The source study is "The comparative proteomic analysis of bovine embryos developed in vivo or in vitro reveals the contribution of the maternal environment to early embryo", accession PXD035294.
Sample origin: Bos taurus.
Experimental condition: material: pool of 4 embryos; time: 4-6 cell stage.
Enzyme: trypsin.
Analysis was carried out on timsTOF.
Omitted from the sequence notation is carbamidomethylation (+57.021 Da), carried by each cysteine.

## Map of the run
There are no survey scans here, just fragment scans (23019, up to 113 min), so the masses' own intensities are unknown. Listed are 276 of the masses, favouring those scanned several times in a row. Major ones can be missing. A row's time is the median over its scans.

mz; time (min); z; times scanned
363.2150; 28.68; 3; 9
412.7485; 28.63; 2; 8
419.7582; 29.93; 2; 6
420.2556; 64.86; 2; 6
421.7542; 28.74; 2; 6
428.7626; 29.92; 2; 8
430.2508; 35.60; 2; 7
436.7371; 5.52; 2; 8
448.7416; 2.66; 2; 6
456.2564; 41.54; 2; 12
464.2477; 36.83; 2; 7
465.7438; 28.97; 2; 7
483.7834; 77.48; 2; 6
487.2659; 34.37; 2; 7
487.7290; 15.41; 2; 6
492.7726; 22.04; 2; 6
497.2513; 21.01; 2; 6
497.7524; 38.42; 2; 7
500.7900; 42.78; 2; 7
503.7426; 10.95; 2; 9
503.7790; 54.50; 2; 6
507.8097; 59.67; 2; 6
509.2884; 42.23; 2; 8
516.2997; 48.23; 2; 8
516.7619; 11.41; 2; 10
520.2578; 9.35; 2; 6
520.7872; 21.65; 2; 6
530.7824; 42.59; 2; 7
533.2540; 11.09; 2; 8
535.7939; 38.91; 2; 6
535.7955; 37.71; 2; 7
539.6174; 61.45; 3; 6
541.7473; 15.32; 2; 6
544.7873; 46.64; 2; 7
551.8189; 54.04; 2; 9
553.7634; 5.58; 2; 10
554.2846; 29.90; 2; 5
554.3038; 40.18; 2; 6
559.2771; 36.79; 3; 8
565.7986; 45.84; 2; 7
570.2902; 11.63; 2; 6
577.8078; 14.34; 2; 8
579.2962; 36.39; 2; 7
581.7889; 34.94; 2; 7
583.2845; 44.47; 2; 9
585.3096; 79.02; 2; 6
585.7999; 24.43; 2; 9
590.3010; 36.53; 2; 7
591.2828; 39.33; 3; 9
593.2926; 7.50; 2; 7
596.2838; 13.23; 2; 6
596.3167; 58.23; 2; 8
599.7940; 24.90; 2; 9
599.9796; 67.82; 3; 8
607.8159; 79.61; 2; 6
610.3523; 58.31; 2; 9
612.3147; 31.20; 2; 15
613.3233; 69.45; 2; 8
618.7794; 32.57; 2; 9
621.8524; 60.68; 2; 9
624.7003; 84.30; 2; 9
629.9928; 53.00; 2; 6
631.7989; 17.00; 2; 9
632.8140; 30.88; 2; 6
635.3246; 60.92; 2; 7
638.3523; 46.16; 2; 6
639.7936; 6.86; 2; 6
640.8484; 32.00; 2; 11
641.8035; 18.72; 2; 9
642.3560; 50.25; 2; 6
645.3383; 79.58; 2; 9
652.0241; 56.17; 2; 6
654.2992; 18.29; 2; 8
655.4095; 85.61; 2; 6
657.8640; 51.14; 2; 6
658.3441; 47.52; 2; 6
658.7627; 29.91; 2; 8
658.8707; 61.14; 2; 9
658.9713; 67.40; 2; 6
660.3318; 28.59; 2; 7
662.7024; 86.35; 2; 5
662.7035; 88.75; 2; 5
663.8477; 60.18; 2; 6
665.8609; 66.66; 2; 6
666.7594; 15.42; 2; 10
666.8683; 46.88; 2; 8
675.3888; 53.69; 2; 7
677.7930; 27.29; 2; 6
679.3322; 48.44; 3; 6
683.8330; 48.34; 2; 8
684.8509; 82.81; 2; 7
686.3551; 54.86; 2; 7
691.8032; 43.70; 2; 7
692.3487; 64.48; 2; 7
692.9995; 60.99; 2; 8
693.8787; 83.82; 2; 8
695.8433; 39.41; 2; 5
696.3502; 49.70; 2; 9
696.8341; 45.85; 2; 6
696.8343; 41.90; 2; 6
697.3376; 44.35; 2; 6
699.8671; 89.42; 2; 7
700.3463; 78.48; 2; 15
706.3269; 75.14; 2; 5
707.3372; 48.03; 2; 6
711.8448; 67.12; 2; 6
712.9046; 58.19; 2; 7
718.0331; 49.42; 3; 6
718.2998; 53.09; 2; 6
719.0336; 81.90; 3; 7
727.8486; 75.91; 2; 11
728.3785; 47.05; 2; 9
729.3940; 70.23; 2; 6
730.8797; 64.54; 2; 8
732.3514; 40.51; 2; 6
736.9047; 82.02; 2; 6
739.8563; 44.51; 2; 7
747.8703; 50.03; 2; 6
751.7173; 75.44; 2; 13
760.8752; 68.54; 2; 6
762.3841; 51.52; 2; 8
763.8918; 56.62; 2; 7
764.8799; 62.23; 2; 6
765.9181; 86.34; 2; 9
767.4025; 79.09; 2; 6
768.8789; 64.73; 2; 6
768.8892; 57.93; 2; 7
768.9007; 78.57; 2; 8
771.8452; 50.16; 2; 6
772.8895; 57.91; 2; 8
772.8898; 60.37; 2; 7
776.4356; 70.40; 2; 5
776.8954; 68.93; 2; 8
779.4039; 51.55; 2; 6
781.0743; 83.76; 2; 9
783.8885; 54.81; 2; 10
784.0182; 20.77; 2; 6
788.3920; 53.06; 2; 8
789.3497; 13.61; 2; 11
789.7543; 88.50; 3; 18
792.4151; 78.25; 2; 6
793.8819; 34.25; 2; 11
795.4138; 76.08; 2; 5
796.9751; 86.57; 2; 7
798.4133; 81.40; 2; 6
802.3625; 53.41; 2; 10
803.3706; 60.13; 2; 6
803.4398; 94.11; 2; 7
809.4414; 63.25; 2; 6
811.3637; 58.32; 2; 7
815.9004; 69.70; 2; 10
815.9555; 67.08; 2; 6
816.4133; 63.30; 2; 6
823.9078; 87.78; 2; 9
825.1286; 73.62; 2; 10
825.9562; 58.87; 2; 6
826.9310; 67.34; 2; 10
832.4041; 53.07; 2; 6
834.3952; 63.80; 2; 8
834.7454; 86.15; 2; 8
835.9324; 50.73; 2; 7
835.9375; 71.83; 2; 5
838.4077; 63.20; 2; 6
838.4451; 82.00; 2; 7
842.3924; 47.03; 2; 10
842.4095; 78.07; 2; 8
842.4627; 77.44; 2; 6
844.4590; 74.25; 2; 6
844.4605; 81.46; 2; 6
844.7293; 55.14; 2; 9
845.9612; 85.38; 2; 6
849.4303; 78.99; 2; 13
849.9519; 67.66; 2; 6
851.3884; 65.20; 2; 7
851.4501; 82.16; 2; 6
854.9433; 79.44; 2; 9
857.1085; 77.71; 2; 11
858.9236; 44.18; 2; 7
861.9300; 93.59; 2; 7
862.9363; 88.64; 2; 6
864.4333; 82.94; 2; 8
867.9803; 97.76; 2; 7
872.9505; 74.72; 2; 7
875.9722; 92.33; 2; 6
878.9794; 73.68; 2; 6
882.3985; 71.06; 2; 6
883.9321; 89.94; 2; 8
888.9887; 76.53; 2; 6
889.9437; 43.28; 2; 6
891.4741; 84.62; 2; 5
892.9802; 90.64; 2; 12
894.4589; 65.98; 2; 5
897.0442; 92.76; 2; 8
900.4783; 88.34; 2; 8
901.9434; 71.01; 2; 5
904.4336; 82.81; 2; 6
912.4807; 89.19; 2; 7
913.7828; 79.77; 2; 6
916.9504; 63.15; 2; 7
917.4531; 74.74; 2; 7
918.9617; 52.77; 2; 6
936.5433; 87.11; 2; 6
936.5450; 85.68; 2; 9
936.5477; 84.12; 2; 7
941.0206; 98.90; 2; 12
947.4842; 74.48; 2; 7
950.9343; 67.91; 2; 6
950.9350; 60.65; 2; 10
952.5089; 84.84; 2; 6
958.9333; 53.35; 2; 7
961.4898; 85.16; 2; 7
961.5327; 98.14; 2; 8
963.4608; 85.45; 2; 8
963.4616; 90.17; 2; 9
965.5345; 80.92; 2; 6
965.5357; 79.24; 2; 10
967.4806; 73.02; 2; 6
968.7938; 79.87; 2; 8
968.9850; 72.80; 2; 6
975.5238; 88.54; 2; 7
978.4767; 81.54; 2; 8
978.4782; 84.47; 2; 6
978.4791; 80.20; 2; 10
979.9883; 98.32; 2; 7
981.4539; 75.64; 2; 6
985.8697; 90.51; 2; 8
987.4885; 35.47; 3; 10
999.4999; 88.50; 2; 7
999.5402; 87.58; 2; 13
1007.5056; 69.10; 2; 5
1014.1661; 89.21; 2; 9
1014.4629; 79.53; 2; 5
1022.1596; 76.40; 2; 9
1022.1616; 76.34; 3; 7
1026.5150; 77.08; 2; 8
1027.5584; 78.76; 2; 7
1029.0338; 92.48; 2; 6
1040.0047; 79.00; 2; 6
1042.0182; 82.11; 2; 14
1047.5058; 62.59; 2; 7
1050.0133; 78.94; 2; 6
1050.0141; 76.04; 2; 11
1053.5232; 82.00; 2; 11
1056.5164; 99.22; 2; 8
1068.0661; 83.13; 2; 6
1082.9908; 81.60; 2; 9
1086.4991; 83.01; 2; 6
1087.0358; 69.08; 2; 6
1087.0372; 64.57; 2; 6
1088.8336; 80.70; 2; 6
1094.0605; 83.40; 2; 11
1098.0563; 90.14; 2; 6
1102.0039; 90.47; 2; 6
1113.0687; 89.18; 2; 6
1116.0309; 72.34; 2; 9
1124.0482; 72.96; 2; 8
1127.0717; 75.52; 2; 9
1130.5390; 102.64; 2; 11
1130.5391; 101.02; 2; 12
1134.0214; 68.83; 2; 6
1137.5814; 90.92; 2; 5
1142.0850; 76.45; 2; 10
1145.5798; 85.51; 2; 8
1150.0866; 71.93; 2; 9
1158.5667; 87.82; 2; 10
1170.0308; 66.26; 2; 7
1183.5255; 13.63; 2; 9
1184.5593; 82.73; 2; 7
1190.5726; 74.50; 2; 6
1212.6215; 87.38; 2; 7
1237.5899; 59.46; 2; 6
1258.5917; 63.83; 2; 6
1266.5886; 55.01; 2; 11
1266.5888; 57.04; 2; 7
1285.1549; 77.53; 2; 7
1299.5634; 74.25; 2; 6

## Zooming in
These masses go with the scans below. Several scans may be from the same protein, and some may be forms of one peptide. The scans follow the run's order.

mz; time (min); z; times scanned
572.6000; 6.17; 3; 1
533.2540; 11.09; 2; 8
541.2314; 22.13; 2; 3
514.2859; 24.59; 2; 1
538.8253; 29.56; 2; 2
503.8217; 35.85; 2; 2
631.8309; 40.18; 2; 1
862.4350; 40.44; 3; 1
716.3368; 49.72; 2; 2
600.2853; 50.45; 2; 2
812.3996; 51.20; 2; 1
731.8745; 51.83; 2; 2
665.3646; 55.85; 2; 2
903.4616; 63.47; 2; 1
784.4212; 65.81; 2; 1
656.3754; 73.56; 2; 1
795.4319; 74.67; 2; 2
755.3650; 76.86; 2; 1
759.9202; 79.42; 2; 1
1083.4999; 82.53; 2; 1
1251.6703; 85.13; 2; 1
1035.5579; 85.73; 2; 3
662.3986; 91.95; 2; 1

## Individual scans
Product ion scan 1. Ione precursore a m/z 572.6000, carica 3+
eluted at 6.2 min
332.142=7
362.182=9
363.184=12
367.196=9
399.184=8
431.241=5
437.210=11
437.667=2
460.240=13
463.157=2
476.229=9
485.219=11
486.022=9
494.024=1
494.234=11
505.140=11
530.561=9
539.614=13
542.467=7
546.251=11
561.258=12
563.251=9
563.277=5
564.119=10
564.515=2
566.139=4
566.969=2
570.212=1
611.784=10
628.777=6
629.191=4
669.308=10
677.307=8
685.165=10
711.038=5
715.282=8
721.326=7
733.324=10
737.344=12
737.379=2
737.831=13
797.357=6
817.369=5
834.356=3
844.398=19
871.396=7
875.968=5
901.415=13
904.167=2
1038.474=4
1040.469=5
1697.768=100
Interpreted peaks:
363.184	y_3 +SEK
460.240	y_4 +P
844.398	y_8
901.415	y_9 +G
1038.474	y_10 +H
611.784	y_12++ +SP
737.344	y_14++ +HN
494.234	b_4
485.219	b_9++
1040.469	b_10 +A
628.777	b_12++ +SE
677.307	b_13++ +P
362.182	b_3-H2O
476.229	b_4-H2O
563.251	b_5-H2O
797.357	b_7-H2O
399.184	b_7-H2O++
Shortlist: {"ELHNSPHGPASEPSEK": 0.90}

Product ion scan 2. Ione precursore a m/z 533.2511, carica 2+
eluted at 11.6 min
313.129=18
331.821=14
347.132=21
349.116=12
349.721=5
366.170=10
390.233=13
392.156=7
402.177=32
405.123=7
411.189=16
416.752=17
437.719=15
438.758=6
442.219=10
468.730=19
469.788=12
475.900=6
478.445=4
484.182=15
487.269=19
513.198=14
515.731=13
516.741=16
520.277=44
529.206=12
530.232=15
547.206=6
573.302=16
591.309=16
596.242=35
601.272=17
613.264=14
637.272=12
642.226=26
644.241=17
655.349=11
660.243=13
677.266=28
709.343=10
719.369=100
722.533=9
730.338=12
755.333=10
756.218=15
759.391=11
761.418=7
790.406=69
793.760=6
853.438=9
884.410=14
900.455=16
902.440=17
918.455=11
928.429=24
Interpreted peaks:
520.277	y_4
591.309	y_5 +A
719.369	y_6 +Q
790.406	y_7 +A
918.455	y_8 +Q
347.132	b_3 +M(+15.99)QA
677.266	b_6 +QAM
573.302	y_5-H2O
900.455	y_8-H2O
529.206	b_5-NH3
613.264	b_6-CH4SO
660.243	b_6-NH3
402.177	internal-AQAM
Shortlist: {"M(+15.99)QAQAMIEK": 0.99}

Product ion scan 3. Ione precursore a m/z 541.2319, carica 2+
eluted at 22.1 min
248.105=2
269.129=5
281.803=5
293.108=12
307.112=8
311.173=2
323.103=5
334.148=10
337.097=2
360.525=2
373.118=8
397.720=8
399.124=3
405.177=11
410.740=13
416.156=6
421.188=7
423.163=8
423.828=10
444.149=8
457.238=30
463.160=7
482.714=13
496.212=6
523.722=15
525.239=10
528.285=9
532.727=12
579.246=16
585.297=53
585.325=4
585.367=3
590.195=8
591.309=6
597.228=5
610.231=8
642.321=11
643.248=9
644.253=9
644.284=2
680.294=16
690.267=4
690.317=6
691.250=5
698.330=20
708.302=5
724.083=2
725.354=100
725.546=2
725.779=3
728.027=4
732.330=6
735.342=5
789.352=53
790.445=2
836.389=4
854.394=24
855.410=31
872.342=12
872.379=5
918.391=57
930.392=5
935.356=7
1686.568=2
Interpreted peaks:
457.238	y_3 +FYK
585.297	y_5 +GA
732.330	y_6 +M(+15.99)
789.352	y_7 +G
918.391	y_8 +E
293.108	b_2 +YE
935.356	b_8
725.354	y_7-CH4SO
854.394	y_8-CH4SO
423.163	internal-M(+15.99)GAF
Shortlist: {"YEGM(+15.99)GAFYK": 0.99}

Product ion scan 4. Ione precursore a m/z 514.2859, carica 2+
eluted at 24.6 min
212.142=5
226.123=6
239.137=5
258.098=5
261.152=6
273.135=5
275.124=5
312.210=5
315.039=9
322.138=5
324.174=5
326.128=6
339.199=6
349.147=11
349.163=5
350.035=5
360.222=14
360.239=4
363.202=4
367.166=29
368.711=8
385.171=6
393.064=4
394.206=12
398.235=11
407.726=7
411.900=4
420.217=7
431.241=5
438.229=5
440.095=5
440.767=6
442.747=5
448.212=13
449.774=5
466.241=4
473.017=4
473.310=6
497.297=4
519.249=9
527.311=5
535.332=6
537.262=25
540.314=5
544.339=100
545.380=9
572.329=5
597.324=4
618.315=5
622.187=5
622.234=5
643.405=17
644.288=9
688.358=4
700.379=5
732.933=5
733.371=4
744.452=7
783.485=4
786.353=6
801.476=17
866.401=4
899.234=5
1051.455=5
Interpreted peaks:
261.152	y_2 +NK
360.222	y_3 +V
473.310	y_4 +L
544.339	y_5 +A
643.405	y_6 +V
744.452	y_7 +T
801.476	y_8 +G
449.774	y_9++ +P
385.171	b_4
527.311	y_5-NH3
783.485	y_8-H2O
440.767	y_9-H2O++
367.166	b_4-H2O
537.262	b_6-H2O
398.235	internal-ALVN
Shortlist: {"EPGTVALVNK": 0.99}

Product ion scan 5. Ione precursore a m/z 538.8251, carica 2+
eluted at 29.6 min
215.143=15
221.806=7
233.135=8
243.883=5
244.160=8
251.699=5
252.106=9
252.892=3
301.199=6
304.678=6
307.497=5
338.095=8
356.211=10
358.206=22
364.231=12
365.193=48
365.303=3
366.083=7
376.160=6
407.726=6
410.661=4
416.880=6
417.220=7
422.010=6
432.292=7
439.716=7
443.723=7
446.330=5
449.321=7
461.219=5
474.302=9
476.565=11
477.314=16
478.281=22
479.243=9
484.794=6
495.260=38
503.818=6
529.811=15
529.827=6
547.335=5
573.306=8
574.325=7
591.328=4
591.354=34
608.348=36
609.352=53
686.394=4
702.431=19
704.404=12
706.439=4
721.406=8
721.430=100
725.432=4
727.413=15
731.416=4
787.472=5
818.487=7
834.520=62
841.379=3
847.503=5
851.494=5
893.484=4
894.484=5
Interpreted peaks:
244.160	y_2 +PK
358.206	y_3 +N
495.260	y_4 +H
608.348	y_5 +L
304.678	y_5++
721.430	y_6 +I
834.520	y_7 +I
474.302	y_8++ +I
356.211	b_3 +EII
591.328	y_5-NH3
704.404	y_6-NH3
529.811	prec-H2O++
364.231	internal-ILH
365.193	internal-LHN
477.314	internal-IILH
Shortlist: {"EIIILHNPK": 0.99}

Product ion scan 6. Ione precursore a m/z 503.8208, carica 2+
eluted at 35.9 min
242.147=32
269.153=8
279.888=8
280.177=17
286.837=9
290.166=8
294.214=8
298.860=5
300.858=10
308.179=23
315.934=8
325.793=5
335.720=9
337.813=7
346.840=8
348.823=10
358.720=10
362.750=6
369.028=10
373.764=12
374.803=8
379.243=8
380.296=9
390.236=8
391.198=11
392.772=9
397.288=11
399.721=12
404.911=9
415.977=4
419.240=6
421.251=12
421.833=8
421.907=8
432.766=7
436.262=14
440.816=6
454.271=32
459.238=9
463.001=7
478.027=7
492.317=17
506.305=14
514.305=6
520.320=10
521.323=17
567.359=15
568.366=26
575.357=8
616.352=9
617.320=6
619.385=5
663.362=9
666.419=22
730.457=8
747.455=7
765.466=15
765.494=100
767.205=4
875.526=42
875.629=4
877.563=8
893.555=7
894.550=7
Interpreted peaks:
454.271	y_4
567.359	y_5 +L
666.419	y_6 +V
765.494	y_7 +V
893.555	y_8 +Q
242.147	b_2 +LQ
747.455	b_7
379.243	y_3-H2O
436.262	y_4-H2O
421.251	internal-LGHL
894.550	y_8 isotope
Shortlist: {"LQVVLGHLK": 0.99}

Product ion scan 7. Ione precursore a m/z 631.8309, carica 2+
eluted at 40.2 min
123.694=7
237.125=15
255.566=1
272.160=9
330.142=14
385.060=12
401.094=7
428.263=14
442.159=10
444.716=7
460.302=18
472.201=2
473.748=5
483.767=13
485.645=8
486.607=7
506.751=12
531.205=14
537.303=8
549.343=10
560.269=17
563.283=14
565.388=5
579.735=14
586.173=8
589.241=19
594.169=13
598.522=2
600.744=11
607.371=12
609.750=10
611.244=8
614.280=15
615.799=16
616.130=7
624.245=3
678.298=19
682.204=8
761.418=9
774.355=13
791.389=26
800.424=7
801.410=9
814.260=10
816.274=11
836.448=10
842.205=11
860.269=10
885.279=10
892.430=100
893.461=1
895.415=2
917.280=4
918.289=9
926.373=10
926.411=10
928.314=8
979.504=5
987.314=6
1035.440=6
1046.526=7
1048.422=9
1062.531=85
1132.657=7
Interpreted peaks:
563.283	y_5
678.298	y_6 +D
791.389	y_7 +L
892.430	y_8 +T
1062.531	y_10 +AV
272.160	b_3 +SLA
774.355	y_7-NH3
Shortlist: {"SLAVTLDSETAR": 0.99}

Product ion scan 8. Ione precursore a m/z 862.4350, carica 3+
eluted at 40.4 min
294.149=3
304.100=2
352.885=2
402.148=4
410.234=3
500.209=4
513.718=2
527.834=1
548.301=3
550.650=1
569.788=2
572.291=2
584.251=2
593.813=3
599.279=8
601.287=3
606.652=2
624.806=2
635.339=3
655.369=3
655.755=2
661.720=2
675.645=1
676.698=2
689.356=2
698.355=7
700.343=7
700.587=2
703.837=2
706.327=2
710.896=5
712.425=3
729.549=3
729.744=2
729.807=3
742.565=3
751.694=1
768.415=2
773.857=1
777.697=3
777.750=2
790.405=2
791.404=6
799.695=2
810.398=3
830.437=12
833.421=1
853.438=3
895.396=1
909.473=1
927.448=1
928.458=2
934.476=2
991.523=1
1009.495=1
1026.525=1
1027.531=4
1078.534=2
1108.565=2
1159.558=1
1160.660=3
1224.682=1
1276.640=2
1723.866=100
Interpreted peaks: nothing assigned
Shortlist: no confident match

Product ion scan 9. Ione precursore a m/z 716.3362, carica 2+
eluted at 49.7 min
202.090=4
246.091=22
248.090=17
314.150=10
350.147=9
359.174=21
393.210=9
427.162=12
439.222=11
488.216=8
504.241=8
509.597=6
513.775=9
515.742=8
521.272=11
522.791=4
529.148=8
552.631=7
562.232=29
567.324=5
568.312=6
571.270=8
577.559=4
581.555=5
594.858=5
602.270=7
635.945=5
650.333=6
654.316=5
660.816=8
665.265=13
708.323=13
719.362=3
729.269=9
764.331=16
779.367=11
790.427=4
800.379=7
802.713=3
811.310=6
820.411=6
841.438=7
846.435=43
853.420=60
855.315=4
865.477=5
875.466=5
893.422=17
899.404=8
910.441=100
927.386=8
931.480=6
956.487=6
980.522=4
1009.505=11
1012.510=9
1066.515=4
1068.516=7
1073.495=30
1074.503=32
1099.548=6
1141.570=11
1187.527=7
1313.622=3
Interpreted peaks:
393.210	y_3 +M(+15.99)VK
521.272	y_4 +Q
853.420	y_7 +GFQ
910.441	y_8 +G
1073.495	y_9 +Y
246.091	b_2 +MN
359.174	b_3 +I
504.241	y_4-NH3
779.367	y_6-NH3
893.422	y_8-NH3
1009.505	y_9-CH4SO
562.232	b_5-NH3
1074.503	y_9 isotope
Shortlist: {"MNIYGGFQQM(+15.99)VK": 0.98}

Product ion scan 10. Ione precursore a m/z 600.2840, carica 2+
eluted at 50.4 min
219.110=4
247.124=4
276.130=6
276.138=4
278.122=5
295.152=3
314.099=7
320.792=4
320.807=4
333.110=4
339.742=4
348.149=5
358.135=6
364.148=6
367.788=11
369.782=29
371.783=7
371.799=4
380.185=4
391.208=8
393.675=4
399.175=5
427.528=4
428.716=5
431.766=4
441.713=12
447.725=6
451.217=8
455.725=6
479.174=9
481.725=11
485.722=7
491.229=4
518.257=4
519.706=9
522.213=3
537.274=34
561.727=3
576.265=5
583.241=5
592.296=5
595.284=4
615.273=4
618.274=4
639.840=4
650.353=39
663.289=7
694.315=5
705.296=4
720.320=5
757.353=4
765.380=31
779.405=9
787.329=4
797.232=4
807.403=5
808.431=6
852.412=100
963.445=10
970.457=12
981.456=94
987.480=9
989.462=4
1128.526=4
Interpreted peaks:
537.274	y_4
650.353	y_5 +L
765.380	y_6 +D
852.412	y_7 +S
981.456	y_8 +E
491.229	y_8++
1128.526	y_9 +F
219.110	b_2 +AF
348.149	b_3 +E
663.289	b_6 +SDL
963.445	y_8-H2O
276.130	internal-FQ
364.148	internal-FES
479.174	internal-FESD
Shortlist: {"AFESDLFQSR": 0.99}

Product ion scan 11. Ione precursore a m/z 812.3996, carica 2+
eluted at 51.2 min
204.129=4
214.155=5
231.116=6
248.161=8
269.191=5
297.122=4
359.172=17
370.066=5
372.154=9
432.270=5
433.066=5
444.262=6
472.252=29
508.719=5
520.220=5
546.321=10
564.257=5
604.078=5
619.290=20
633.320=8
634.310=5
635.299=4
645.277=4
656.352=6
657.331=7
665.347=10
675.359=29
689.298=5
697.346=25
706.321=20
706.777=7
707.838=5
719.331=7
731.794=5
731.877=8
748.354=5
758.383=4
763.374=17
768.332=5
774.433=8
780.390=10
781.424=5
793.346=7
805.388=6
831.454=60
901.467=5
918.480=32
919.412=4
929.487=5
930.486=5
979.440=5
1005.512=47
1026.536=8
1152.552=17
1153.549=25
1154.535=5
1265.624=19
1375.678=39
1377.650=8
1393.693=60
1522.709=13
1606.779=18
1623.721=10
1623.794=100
Interpreted peaks:
248.161	y_2 +TK
432.270	y_4 +AL
546.321	y_5 +N
675.359	y_6 +E
774.433	y_7 +V
831.454	y_8 +G
918.480	y_9 +S
1005.512	y_10 +S
1152.552	y_11 +M(+15.99)
1265.624	y_12 +L
633.320	y_12++
1393.693	y_13 +Q
697.346	y_13++
231.116	b_2 +VM
359.172	b_3 +Q
472.252	b_4 +L
619.290	b_5 +M(+15.99)
706.321	b_6 +S
793.346	b_7 +S
901.467	y_9-NH3
1375.678	y_13-H2O
665.347	y_13-CH4SO++
689.298	b_6-NH3
444.262	a_4
1623.794	prec
520.220	internal-MQLM(+15.99)
Shortlist: {"VMQLM(+15.99)SSGVENALTK": 0.99}

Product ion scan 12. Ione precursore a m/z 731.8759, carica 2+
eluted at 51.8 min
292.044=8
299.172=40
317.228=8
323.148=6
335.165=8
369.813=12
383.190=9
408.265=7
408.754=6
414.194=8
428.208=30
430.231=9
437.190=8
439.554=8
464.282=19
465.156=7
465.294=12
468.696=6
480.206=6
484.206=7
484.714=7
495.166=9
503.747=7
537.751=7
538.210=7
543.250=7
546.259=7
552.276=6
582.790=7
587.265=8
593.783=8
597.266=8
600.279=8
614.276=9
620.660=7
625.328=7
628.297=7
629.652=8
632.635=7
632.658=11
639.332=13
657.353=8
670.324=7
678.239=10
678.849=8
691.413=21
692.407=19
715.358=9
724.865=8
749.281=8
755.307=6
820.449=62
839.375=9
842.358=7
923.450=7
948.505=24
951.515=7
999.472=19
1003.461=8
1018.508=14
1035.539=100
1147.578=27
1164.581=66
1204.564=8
Interpreted peaks:
464.282	y_4
691.413	y_6 +NI
820.449	y_7 +E
948.505	y_8 +Q
1035.539	y_9 +S
1164.581	y_10 +E
582.790	y_10++
639.332	y_11++ +L
299.172	b_3 +ANL
428.208	b_4 +E
999.472	b_9
1018.508	y_9-NH3
1147.578	y_10-NH3
755.307	b_7-NH3
414.194	internal-ENIG
Shortlist: {"ANLESQENIGFIK": 0.99}

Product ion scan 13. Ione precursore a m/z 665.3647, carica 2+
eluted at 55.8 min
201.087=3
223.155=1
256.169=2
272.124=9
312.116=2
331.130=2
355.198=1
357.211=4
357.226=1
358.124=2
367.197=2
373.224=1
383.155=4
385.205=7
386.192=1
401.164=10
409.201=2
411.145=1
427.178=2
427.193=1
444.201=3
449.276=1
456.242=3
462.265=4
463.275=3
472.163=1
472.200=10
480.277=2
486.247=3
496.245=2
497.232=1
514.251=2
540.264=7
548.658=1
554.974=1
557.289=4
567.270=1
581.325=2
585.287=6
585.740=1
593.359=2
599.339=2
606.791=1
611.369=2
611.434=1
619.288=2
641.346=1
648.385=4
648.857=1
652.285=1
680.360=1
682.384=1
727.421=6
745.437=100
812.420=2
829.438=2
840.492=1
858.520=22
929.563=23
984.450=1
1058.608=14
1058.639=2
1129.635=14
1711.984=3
Interpreted peaks:
648.385	y_6
745.437	y_7 +P
373.224	y_7++
858.520	y_8 +L
929.563	y_9 +A
1058.608	y_10 +E
1129.635	y_11 +A
201.087	b_2 +AE
272.124	b_3 +A
401.164	b_4 +E
472.200	b_5 +A
585.287	b_6 +L
727.421	y_7-H2O
383.155	b_4-H2O
567.270	b_6-H2O
557.289	a_6
385.205	internal-AEAL
599.339	internal-PSLSIT
Shortlist: {"AEAEALPSLSITK": 0.99}

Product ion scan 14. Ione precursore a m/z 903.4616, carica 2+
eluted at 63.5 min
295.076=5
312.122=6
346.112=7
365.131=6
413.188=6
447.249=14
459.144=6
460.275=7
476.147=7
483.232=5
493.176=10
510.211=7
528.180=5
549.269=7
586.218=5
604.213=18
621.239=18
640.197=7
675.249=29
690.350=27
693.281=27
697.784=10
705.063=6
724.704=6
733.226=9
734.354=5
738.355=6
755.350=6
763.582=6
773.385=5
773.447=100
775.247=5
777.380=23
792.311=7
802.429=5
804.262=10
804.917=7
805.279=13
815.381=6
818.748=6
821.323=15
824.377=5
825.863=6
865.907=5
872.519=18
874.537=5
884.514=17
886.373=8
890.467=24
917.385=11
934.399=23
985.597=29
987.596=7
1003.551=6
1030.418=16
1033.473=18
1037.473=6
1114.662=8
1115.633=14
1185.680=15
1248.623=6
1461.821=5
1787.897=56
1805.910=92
Interpreted peaks:
773.447	y_7
872.519	y_8 +V
985.597	y_9 +I
1114.662	y_10 +E
1185.680	y_11 +A
346.112	b_3 +QGC
493.176	b_4 +F
621.239	b_5 +Q
821.323	b_7 +AE
934.399	b_8 +I
1033.473	b_9 +V
604.213	b_5-NH3
675.249	b_6-NH3
917.385	b_8-NH3
1805.910	prec
Shortlist: {"QGCFQAEIVPVTTTVR": 0.90}

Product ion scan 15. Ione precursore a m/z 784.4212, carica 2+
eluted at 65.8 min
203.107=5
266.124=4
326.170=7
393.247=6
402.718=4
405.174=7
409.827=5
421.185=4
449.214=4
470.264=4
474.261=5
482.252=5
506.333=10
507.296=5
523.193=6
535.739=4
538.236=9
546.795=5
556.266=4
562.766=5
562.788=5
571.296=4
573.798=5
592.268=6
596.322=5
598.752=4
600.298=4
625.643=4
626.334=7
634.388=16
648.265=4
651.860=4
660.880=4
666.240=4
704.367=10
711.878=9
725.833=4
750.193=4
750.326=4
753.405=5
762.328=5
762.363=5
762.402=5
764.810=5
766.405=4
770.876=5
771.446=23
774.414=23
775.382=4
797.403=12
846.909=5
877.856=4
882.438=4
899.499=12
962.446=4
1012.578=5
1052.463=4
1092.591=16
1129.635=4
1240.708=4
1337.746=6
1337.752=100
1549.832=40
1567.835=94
Interpreted peaks:
393.247	y_3 +FVK
506.333	y_4 +L
634.388	y_5 +Q
771.446	y_6 +H
899.499	y_7 +Q
1012.578	y_8 +L
1240.708	y_10 +LD
1337.752	y_11 +P
556.266	b_5
797.403	b_7 +LQ
660.880	y_11-NH3++
1567.835	prec
326.170	internal-PLD
704.367	internal-PLDLQH
Shortlist: {"ETPLDLQHQLFVK": 0.98}

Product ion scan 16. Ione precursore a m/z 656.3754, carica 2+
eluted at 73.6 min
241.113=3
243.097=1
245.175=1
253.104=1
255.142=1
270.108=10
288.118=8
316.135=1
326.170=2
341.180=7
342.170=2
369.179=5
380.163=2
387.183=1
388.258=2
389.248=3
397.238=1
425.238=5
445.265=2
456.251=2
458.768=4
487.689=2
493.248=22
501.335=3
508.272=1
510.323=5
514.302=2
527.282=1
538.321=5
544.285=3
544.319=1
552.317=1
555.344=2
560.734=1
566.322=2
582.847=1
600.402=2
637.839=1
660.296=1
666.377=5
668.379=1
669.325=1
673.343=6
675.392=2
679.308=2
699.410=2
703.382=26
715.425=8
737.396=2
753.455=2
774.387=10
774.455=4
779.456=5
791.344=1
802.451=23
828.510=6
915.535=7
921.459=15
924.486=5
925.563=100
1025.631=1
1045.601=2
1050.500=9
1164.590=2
Interpreted peaks:
501.335	y_4
600.402	y_5 +V
715.425	y_6 +D
828.510	y_7 +L
925.563	y_8 +P
288.118	b_3 +GET
387.183	b_4 +V
924.486	b_9
270.108	b_3-H2O
326.170	internal-PLD
425.238	internal-VPLD
538.321	internal-PLDVL
666.377	internal-PLDVLQ
Shortlist: {"GETVPLDVLQIK": 0.99}

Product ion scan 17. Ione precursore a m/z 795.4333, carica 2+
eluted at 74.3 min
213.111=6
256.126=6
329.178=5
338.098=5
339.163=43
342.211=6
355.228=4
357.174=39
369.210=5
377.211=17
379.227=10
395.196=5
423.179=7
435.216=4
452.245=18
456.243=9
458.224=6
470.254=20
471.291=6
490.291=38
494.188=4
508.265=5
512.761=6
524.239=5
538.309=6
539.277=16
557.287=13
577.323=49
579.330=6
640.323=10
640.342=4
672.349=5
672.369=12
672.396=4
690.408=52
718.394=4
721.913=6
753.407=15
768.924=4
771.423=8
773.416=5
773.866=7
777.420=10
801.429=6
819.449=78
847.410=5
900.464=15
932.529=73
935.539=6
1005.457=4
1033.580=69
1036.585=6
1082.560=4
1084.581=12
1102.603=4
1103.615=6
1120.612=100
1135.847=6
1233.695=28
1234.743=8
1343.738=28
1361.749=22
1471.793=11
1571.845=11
Interpreted peaks:
377.211	y_3 +TTR
490.291	y_4 +I
577.323	y_5 +S
690.408	y_6 +L
819.449	y_7 +E
932.529	y_8 +L
1033.580	y_9 +T
1120.612	y_10 +S
1233.695	y_11 +L
1361.749	y_12 +Q
357.174	b_3 +EVQ
470.254	b_4 +L
557.287	b_5 +S
771.423	b_7 +TL
900.464	b_8 +E
672.396	y_6-H2O
1102.603	y_10-H2O
1343.738	y_12-H2O
672.369	y_12-H2O++
721.913	y_13-H2O++
339.163	b_3-H2O
452.245	b_4-H2O
539.277	b_5-H2O
640.323	b_6-H2O
753.407	b_7-H2O
1082.560	b_10-H2O
329.178	a_3
1103.615	y_10-H2O isotope
Shortlist: {"EVQLSTLELSITTR": 0.99}

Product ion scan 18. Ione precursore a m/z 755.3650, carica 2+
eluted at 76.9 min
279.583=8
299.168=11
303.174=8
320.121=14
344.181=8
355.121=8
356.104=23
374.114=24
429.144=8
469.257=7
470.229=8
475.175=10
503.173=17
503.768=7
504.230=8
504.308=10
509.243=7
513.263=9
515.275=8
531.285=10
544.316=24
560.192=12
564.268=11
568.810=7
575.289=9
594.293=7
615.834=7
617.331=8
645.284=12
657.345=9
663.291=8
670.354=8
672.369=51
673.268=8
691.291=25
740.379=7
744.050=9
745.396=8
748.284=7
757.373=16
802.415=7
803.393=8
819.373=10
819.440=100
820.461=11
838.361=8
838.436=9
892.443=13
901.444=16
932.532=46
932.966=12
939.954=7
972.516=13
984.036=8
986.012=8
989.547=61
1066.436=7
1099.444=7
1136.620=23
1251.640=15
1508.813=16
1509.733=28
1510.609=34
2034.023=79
Interpreted peaks:
303.174	y_2 +QR
544.316	y_5 +LAG
672.369	y_6 +Q
819.440	y_7 +F
932.532	y_8 +L
989.547	y_9 +G
1136.620	y_10 +F
568.810	y_10++
1251.640	y_11 +D
374.114	b_3 +EED
691.291	b_6 +FGL
838.361	b_7 +F
802.415	y_7-NH3
972.516	y_9-NH3
617.331	y_11-H2O++
356.104	b_3-H2O
503.173	b_4-H2O
560.192	b_5-H2O
673.268	b_6-H2O
663.291	a_6
320.121	internal-DFG
Shortlist: {"EEDFGLFQLAGQR": 0.99}

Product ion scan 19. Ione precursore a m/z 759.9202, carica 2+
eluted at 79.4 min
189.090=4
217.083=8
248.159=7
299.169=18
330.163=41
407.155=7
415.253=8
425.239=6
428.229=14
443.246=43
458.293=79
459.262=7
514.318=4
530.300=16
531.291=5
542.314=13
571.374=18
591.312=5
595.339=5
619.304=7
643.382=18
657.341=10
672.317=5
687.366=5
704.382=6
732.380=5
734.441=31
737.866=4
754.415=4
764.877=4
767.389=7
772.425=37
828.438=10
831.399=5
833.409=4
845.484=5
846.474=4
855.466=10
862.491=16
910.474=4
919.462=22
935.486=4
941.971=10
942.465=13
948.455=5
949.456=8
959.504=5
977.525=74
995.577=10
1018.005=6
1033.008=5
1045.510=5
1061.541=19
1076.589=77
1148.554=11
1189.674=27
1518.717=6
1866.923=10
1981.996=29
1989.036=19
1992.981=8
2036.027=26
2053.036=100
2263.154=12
Interpreted peaks:
248.159	y_2 +TK
458.293	y_4 +PL
571.374	y_5 +L
734.441	y_6 +Y
862.491	y_7 +Q
977.525	y_8 +D
1076.589	y_9 +V
1189.674	y_10 +L
595.339	y_10++
217.083	b_2 +SE
330.163	b_3 +L
443.246	b_4 +L
542.314	b_5 +V
657.341	b_6 +D
948.455	b_8 +QY
1061.541	b_9 +L
959.504	y_8-H2O
425.239	b_4-H2O
767.389	b_7-H2O
415.253	a_4
514.318	a_5
407.155	internal-DQY
Shortlist: {"SELLVDQYLPLTK": 0.99}

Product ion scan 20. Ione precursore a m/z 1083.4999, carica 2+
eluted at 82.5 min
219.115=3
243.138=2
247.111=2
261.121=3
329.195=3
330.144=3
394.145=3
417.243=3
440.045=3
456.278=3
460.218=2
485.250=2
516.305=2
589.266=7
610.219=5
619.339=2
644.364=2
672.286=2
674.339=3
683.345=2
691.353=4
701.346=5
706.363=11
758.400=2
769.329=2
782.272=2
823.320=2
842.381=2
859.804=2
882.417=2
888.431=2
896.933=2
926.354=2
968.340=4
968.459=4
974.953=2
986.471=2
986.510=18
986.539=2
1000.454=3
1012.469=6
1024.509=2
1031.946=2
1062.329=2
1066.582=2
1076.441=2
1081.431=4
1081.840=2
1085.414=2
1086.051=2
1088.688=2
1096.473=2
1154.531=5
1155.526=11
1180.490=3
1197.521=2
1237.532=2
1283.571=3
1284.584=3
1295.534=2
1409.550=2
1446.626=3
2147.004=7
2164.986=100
Interpreted peaks:
417.243	y_3 +LER
516.305	y_4 +V
644.364	y_5 +Q
986.539	y_9
247.111	b_2 +M(+15.99)V
394.145	b_3 +M(+15.99)
610.219	b_5 +ES
782.272	b_7 +GD
968.340	b_8 +W
1081.431	b_9 +L
1180.490	b_10 +V
1237.532	b_11 +G
1409.550	b_13 +GD
485.250	y_9-NH3++
330.144	b_3-CH4SO
219.115	a_2
Shortlist: {"M(+15.99)VM(+15.99)ESGDWLVGGDLQVLER": 0.90}
Likely co-fragmented peptide: IEIESFYEGEDFSETLTR, 2+, precursor 1082.98. Ions: y_5 619.339, b_7 882.417, y_8 968.459, y_10 1154.531, b_10 1197.521, y_11 1283.571, y_12 1446.626

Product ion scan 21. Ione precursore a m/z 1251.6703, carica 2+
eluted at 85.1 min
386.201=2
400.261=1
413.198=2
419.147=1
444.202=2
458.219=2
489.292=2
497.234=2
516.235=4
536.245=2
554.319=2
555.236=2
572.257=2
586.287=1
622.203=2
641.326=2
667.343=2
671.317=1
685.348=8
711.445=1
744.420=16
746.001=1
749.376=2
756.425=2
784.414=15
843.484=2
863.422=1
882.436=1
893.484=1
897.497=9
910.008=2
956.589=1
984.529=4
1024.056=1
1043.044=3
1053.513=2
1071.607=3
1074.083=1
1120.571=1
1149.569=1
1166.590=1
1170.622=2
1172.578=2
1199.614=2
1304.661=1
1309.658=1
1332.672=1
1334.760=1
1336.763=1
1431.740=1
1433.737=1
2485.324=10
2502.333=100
Interpreted peaks:
744.420	y_8
843.484	y_9 +V
1071.607	y_11 +DL
458.219	b_4
572.257	b_6 +GG
685.348	b_7 +I
784.414	b_8 +V
897.497	b_9 +I
984.529	b_10 +S
1332.672	b_13 +NAY
1431.740	b_14 +V
497.234	b_5-H2O
555.236	b_6-NH3
667.343	b_7-H2O
756.425	a_8
2502.333	prec
386.201	internal-ISNA
Shortlist: {"VQETGGIVISNAYVDLVPASAISAK": 0.90}

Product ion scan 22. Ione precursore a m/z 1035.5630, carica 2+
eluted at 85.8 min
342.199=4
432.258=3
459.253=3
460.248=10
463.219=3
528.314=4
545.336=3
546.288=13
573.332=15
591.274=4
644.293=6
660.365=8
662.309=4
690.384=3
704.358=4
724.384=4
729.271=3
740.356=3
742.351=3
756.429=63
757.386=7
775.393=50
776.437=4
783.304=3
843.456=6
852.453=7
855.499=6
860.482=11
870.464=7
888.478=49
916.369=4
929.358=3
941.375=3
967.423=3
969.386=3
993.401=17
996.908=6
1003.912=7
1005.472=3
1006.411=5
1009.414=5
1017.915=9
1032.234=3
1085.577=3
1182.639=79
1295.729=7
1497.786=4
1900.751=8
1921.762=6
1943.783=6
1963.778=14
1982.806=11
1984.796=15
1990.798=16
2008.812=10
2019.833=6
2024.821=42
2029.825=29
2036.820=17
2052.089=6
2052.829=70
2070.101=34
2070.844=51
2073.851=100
Interpreted peaks:
546.288	y_5
756.429	y_7 +PL
855.499	y_8 +V
1085.577	y_10 +ET
1182.639	y_11 +P
1295.729	y_12 +I
1497.786	y_14 +SD
460.248	b_4
573.332	b_5 +L
660.365	b_6 +S
775.393	b_7 +D
888.478	b_8 +I
757.386	b_7-H2O
870.464	b_8-H2O
432.258	a_4
545.336	a_5
860.482	a_8
2070.101	prec
463.219	internal-FLSD
Shortlist: {"IAQFLSDIPETVPLSAVNR": 0.90}

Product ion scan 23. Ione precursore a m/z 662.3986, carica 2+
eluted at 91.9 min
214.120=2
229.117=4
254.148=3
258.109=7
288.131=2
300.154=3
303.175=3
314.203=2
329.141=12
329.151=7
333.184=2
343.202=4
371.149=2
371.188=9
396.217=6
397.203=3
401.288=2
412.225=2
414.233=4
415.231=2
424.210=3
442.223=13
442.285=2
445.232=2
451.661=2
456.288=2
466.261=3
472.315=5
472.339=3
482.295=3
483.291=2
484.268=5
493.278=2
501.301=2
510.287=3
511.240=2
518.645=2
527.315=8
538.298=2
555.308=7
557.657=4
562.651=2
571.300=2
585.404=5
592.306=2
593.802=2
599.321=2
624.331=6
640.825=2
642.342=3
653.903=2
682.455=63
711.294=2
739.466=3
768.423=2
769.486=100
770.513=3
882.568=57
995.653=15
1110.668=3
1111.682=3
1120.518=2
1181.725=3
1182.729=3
Interpreted peaks:
401.288	y_3 +LLR
472.315	y_4 +A
585.404	y_5 +L
682.455	y_6 +P
769.486	y_7 +S
882.568	y_8 +L
995.653	y_9 +L
1110.668	y_10 +D
1181.725	y_11 +A
214.120	b_3 +AAA
329.141	b_4 +D
442.223	b_5 +L
555.308	b_6 +L
642.342	b_7 +S
424.210	b_5-H2O
624.331	b_7-H2O
414.233	a_5
527.315	a_6
229.117	internal-DL
300.154	internal-ADL
314.203	internal-LLS
371.188	internal-AADL
1182.729	y_11 isotope
Shortlist: {"AAADLLSPLALLR": 0.99}

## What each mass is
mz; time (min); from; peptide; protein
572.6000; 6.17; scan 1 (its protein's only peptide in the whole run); ELHNSPHGPASEPSEK; KCTD5 (rests on one peptide)
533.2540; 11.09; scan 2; M(+15.99)QAQAMIEK; SLC25A24
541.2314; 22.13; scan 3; YEGM(+15.99)GAFYK; SLC25A24
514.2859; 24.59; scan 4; EPGTVALVNK; GRPEL1
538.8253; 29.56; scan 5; EIIILHNPK; DDHD2
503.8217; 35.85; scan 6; LQVVLGHLK; ACAA1
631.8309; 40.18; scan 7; SLAVTLDSETAR; SKA3
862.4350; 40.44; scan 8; unassigned; -
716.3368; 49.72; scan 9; MNIYGGFQQM(+15.99)VK; SLC25A24
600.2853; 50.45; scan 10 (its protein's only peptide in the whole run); AFESDLFQSR; TRAFD1 (rests on one peptide)
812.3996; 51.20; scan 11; VMQLM(+15.99)SSGVENALTK; PLIN2
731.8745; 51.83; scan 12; ANLESQENIGFIK; SKA3
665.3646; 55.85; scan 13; AEAEALPSLSITK; PAPSS2
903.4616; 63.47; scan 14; QGCFQAEIVPVTTTVR; ACAA1
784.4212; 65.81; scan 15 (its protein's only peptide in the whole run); ETPLDLQHQLFVK; ALG1 (rests on one peptide)
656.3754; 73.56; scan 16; GETVPLDVLQIK; AGK
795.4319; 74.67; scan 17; EVQLSTLELSITTR; AGK
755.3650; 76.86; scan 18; EEDFGLFQLAGQR; GLMN
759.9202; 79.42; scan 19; SELLVDQYLPLTK; PLIN2
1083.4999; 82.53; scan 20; M(+15.99)VM(+15.99)ESGDWLVGGDLQVLER; PAPSS2
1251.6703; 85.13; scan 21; VQETGGIVISNAYVDLVPASAISAK; HSD17B4
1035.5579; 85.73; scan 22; IAQFLSDIPETVPLSAVNR; ACAA1
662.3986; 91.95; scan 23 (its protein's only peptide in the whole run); AAADLLSPLALLR; MFSD10 (rests on one peptide)

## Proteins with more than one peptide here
- Scans 2, 3 and 9: 3 peptides of Mitochondrial adenyl nucleotide antiporter SLC25A24 (SLC25A24, A5PJZ1). These scans cover residues 232-243, 337-345 and 413-421 of its 477 residues.
- Scans 6, 14 and 22: 3 peptides of Acetyl-CoA acyltransferase 1 (ACAA1, Q3ZC41). These scans cover residues 4-12, 103-121 and 216-231 of its 424 residues.
- Scans 7 and 12: 2 peptides of SKA complex subunit 3 (SKA3, A8PUI7). These scans cover residues 13-24 and 65-77 of its 403 residues.
- Scans 11 and 19: 2 peptides of Perilipin-2 (PLIN2, Q9TUM6). These scans cover residues 168-195 of its 450 residues.
- Scans 13 and 20: 2 peptides of 3'-phosphoadenosine 5'-phosphosulfate synthase 2 (PAPSS2, A0AAA9SQ55). These scans cover residues 240-252 and 364-382 of its 621 residues.
- Scans 16 and 17: 2 peptides of Acylglycerol kinase, mitochondrial (AGK, A6QR07). These scans cover residues 185-196 and 303-316 of its 420 residues.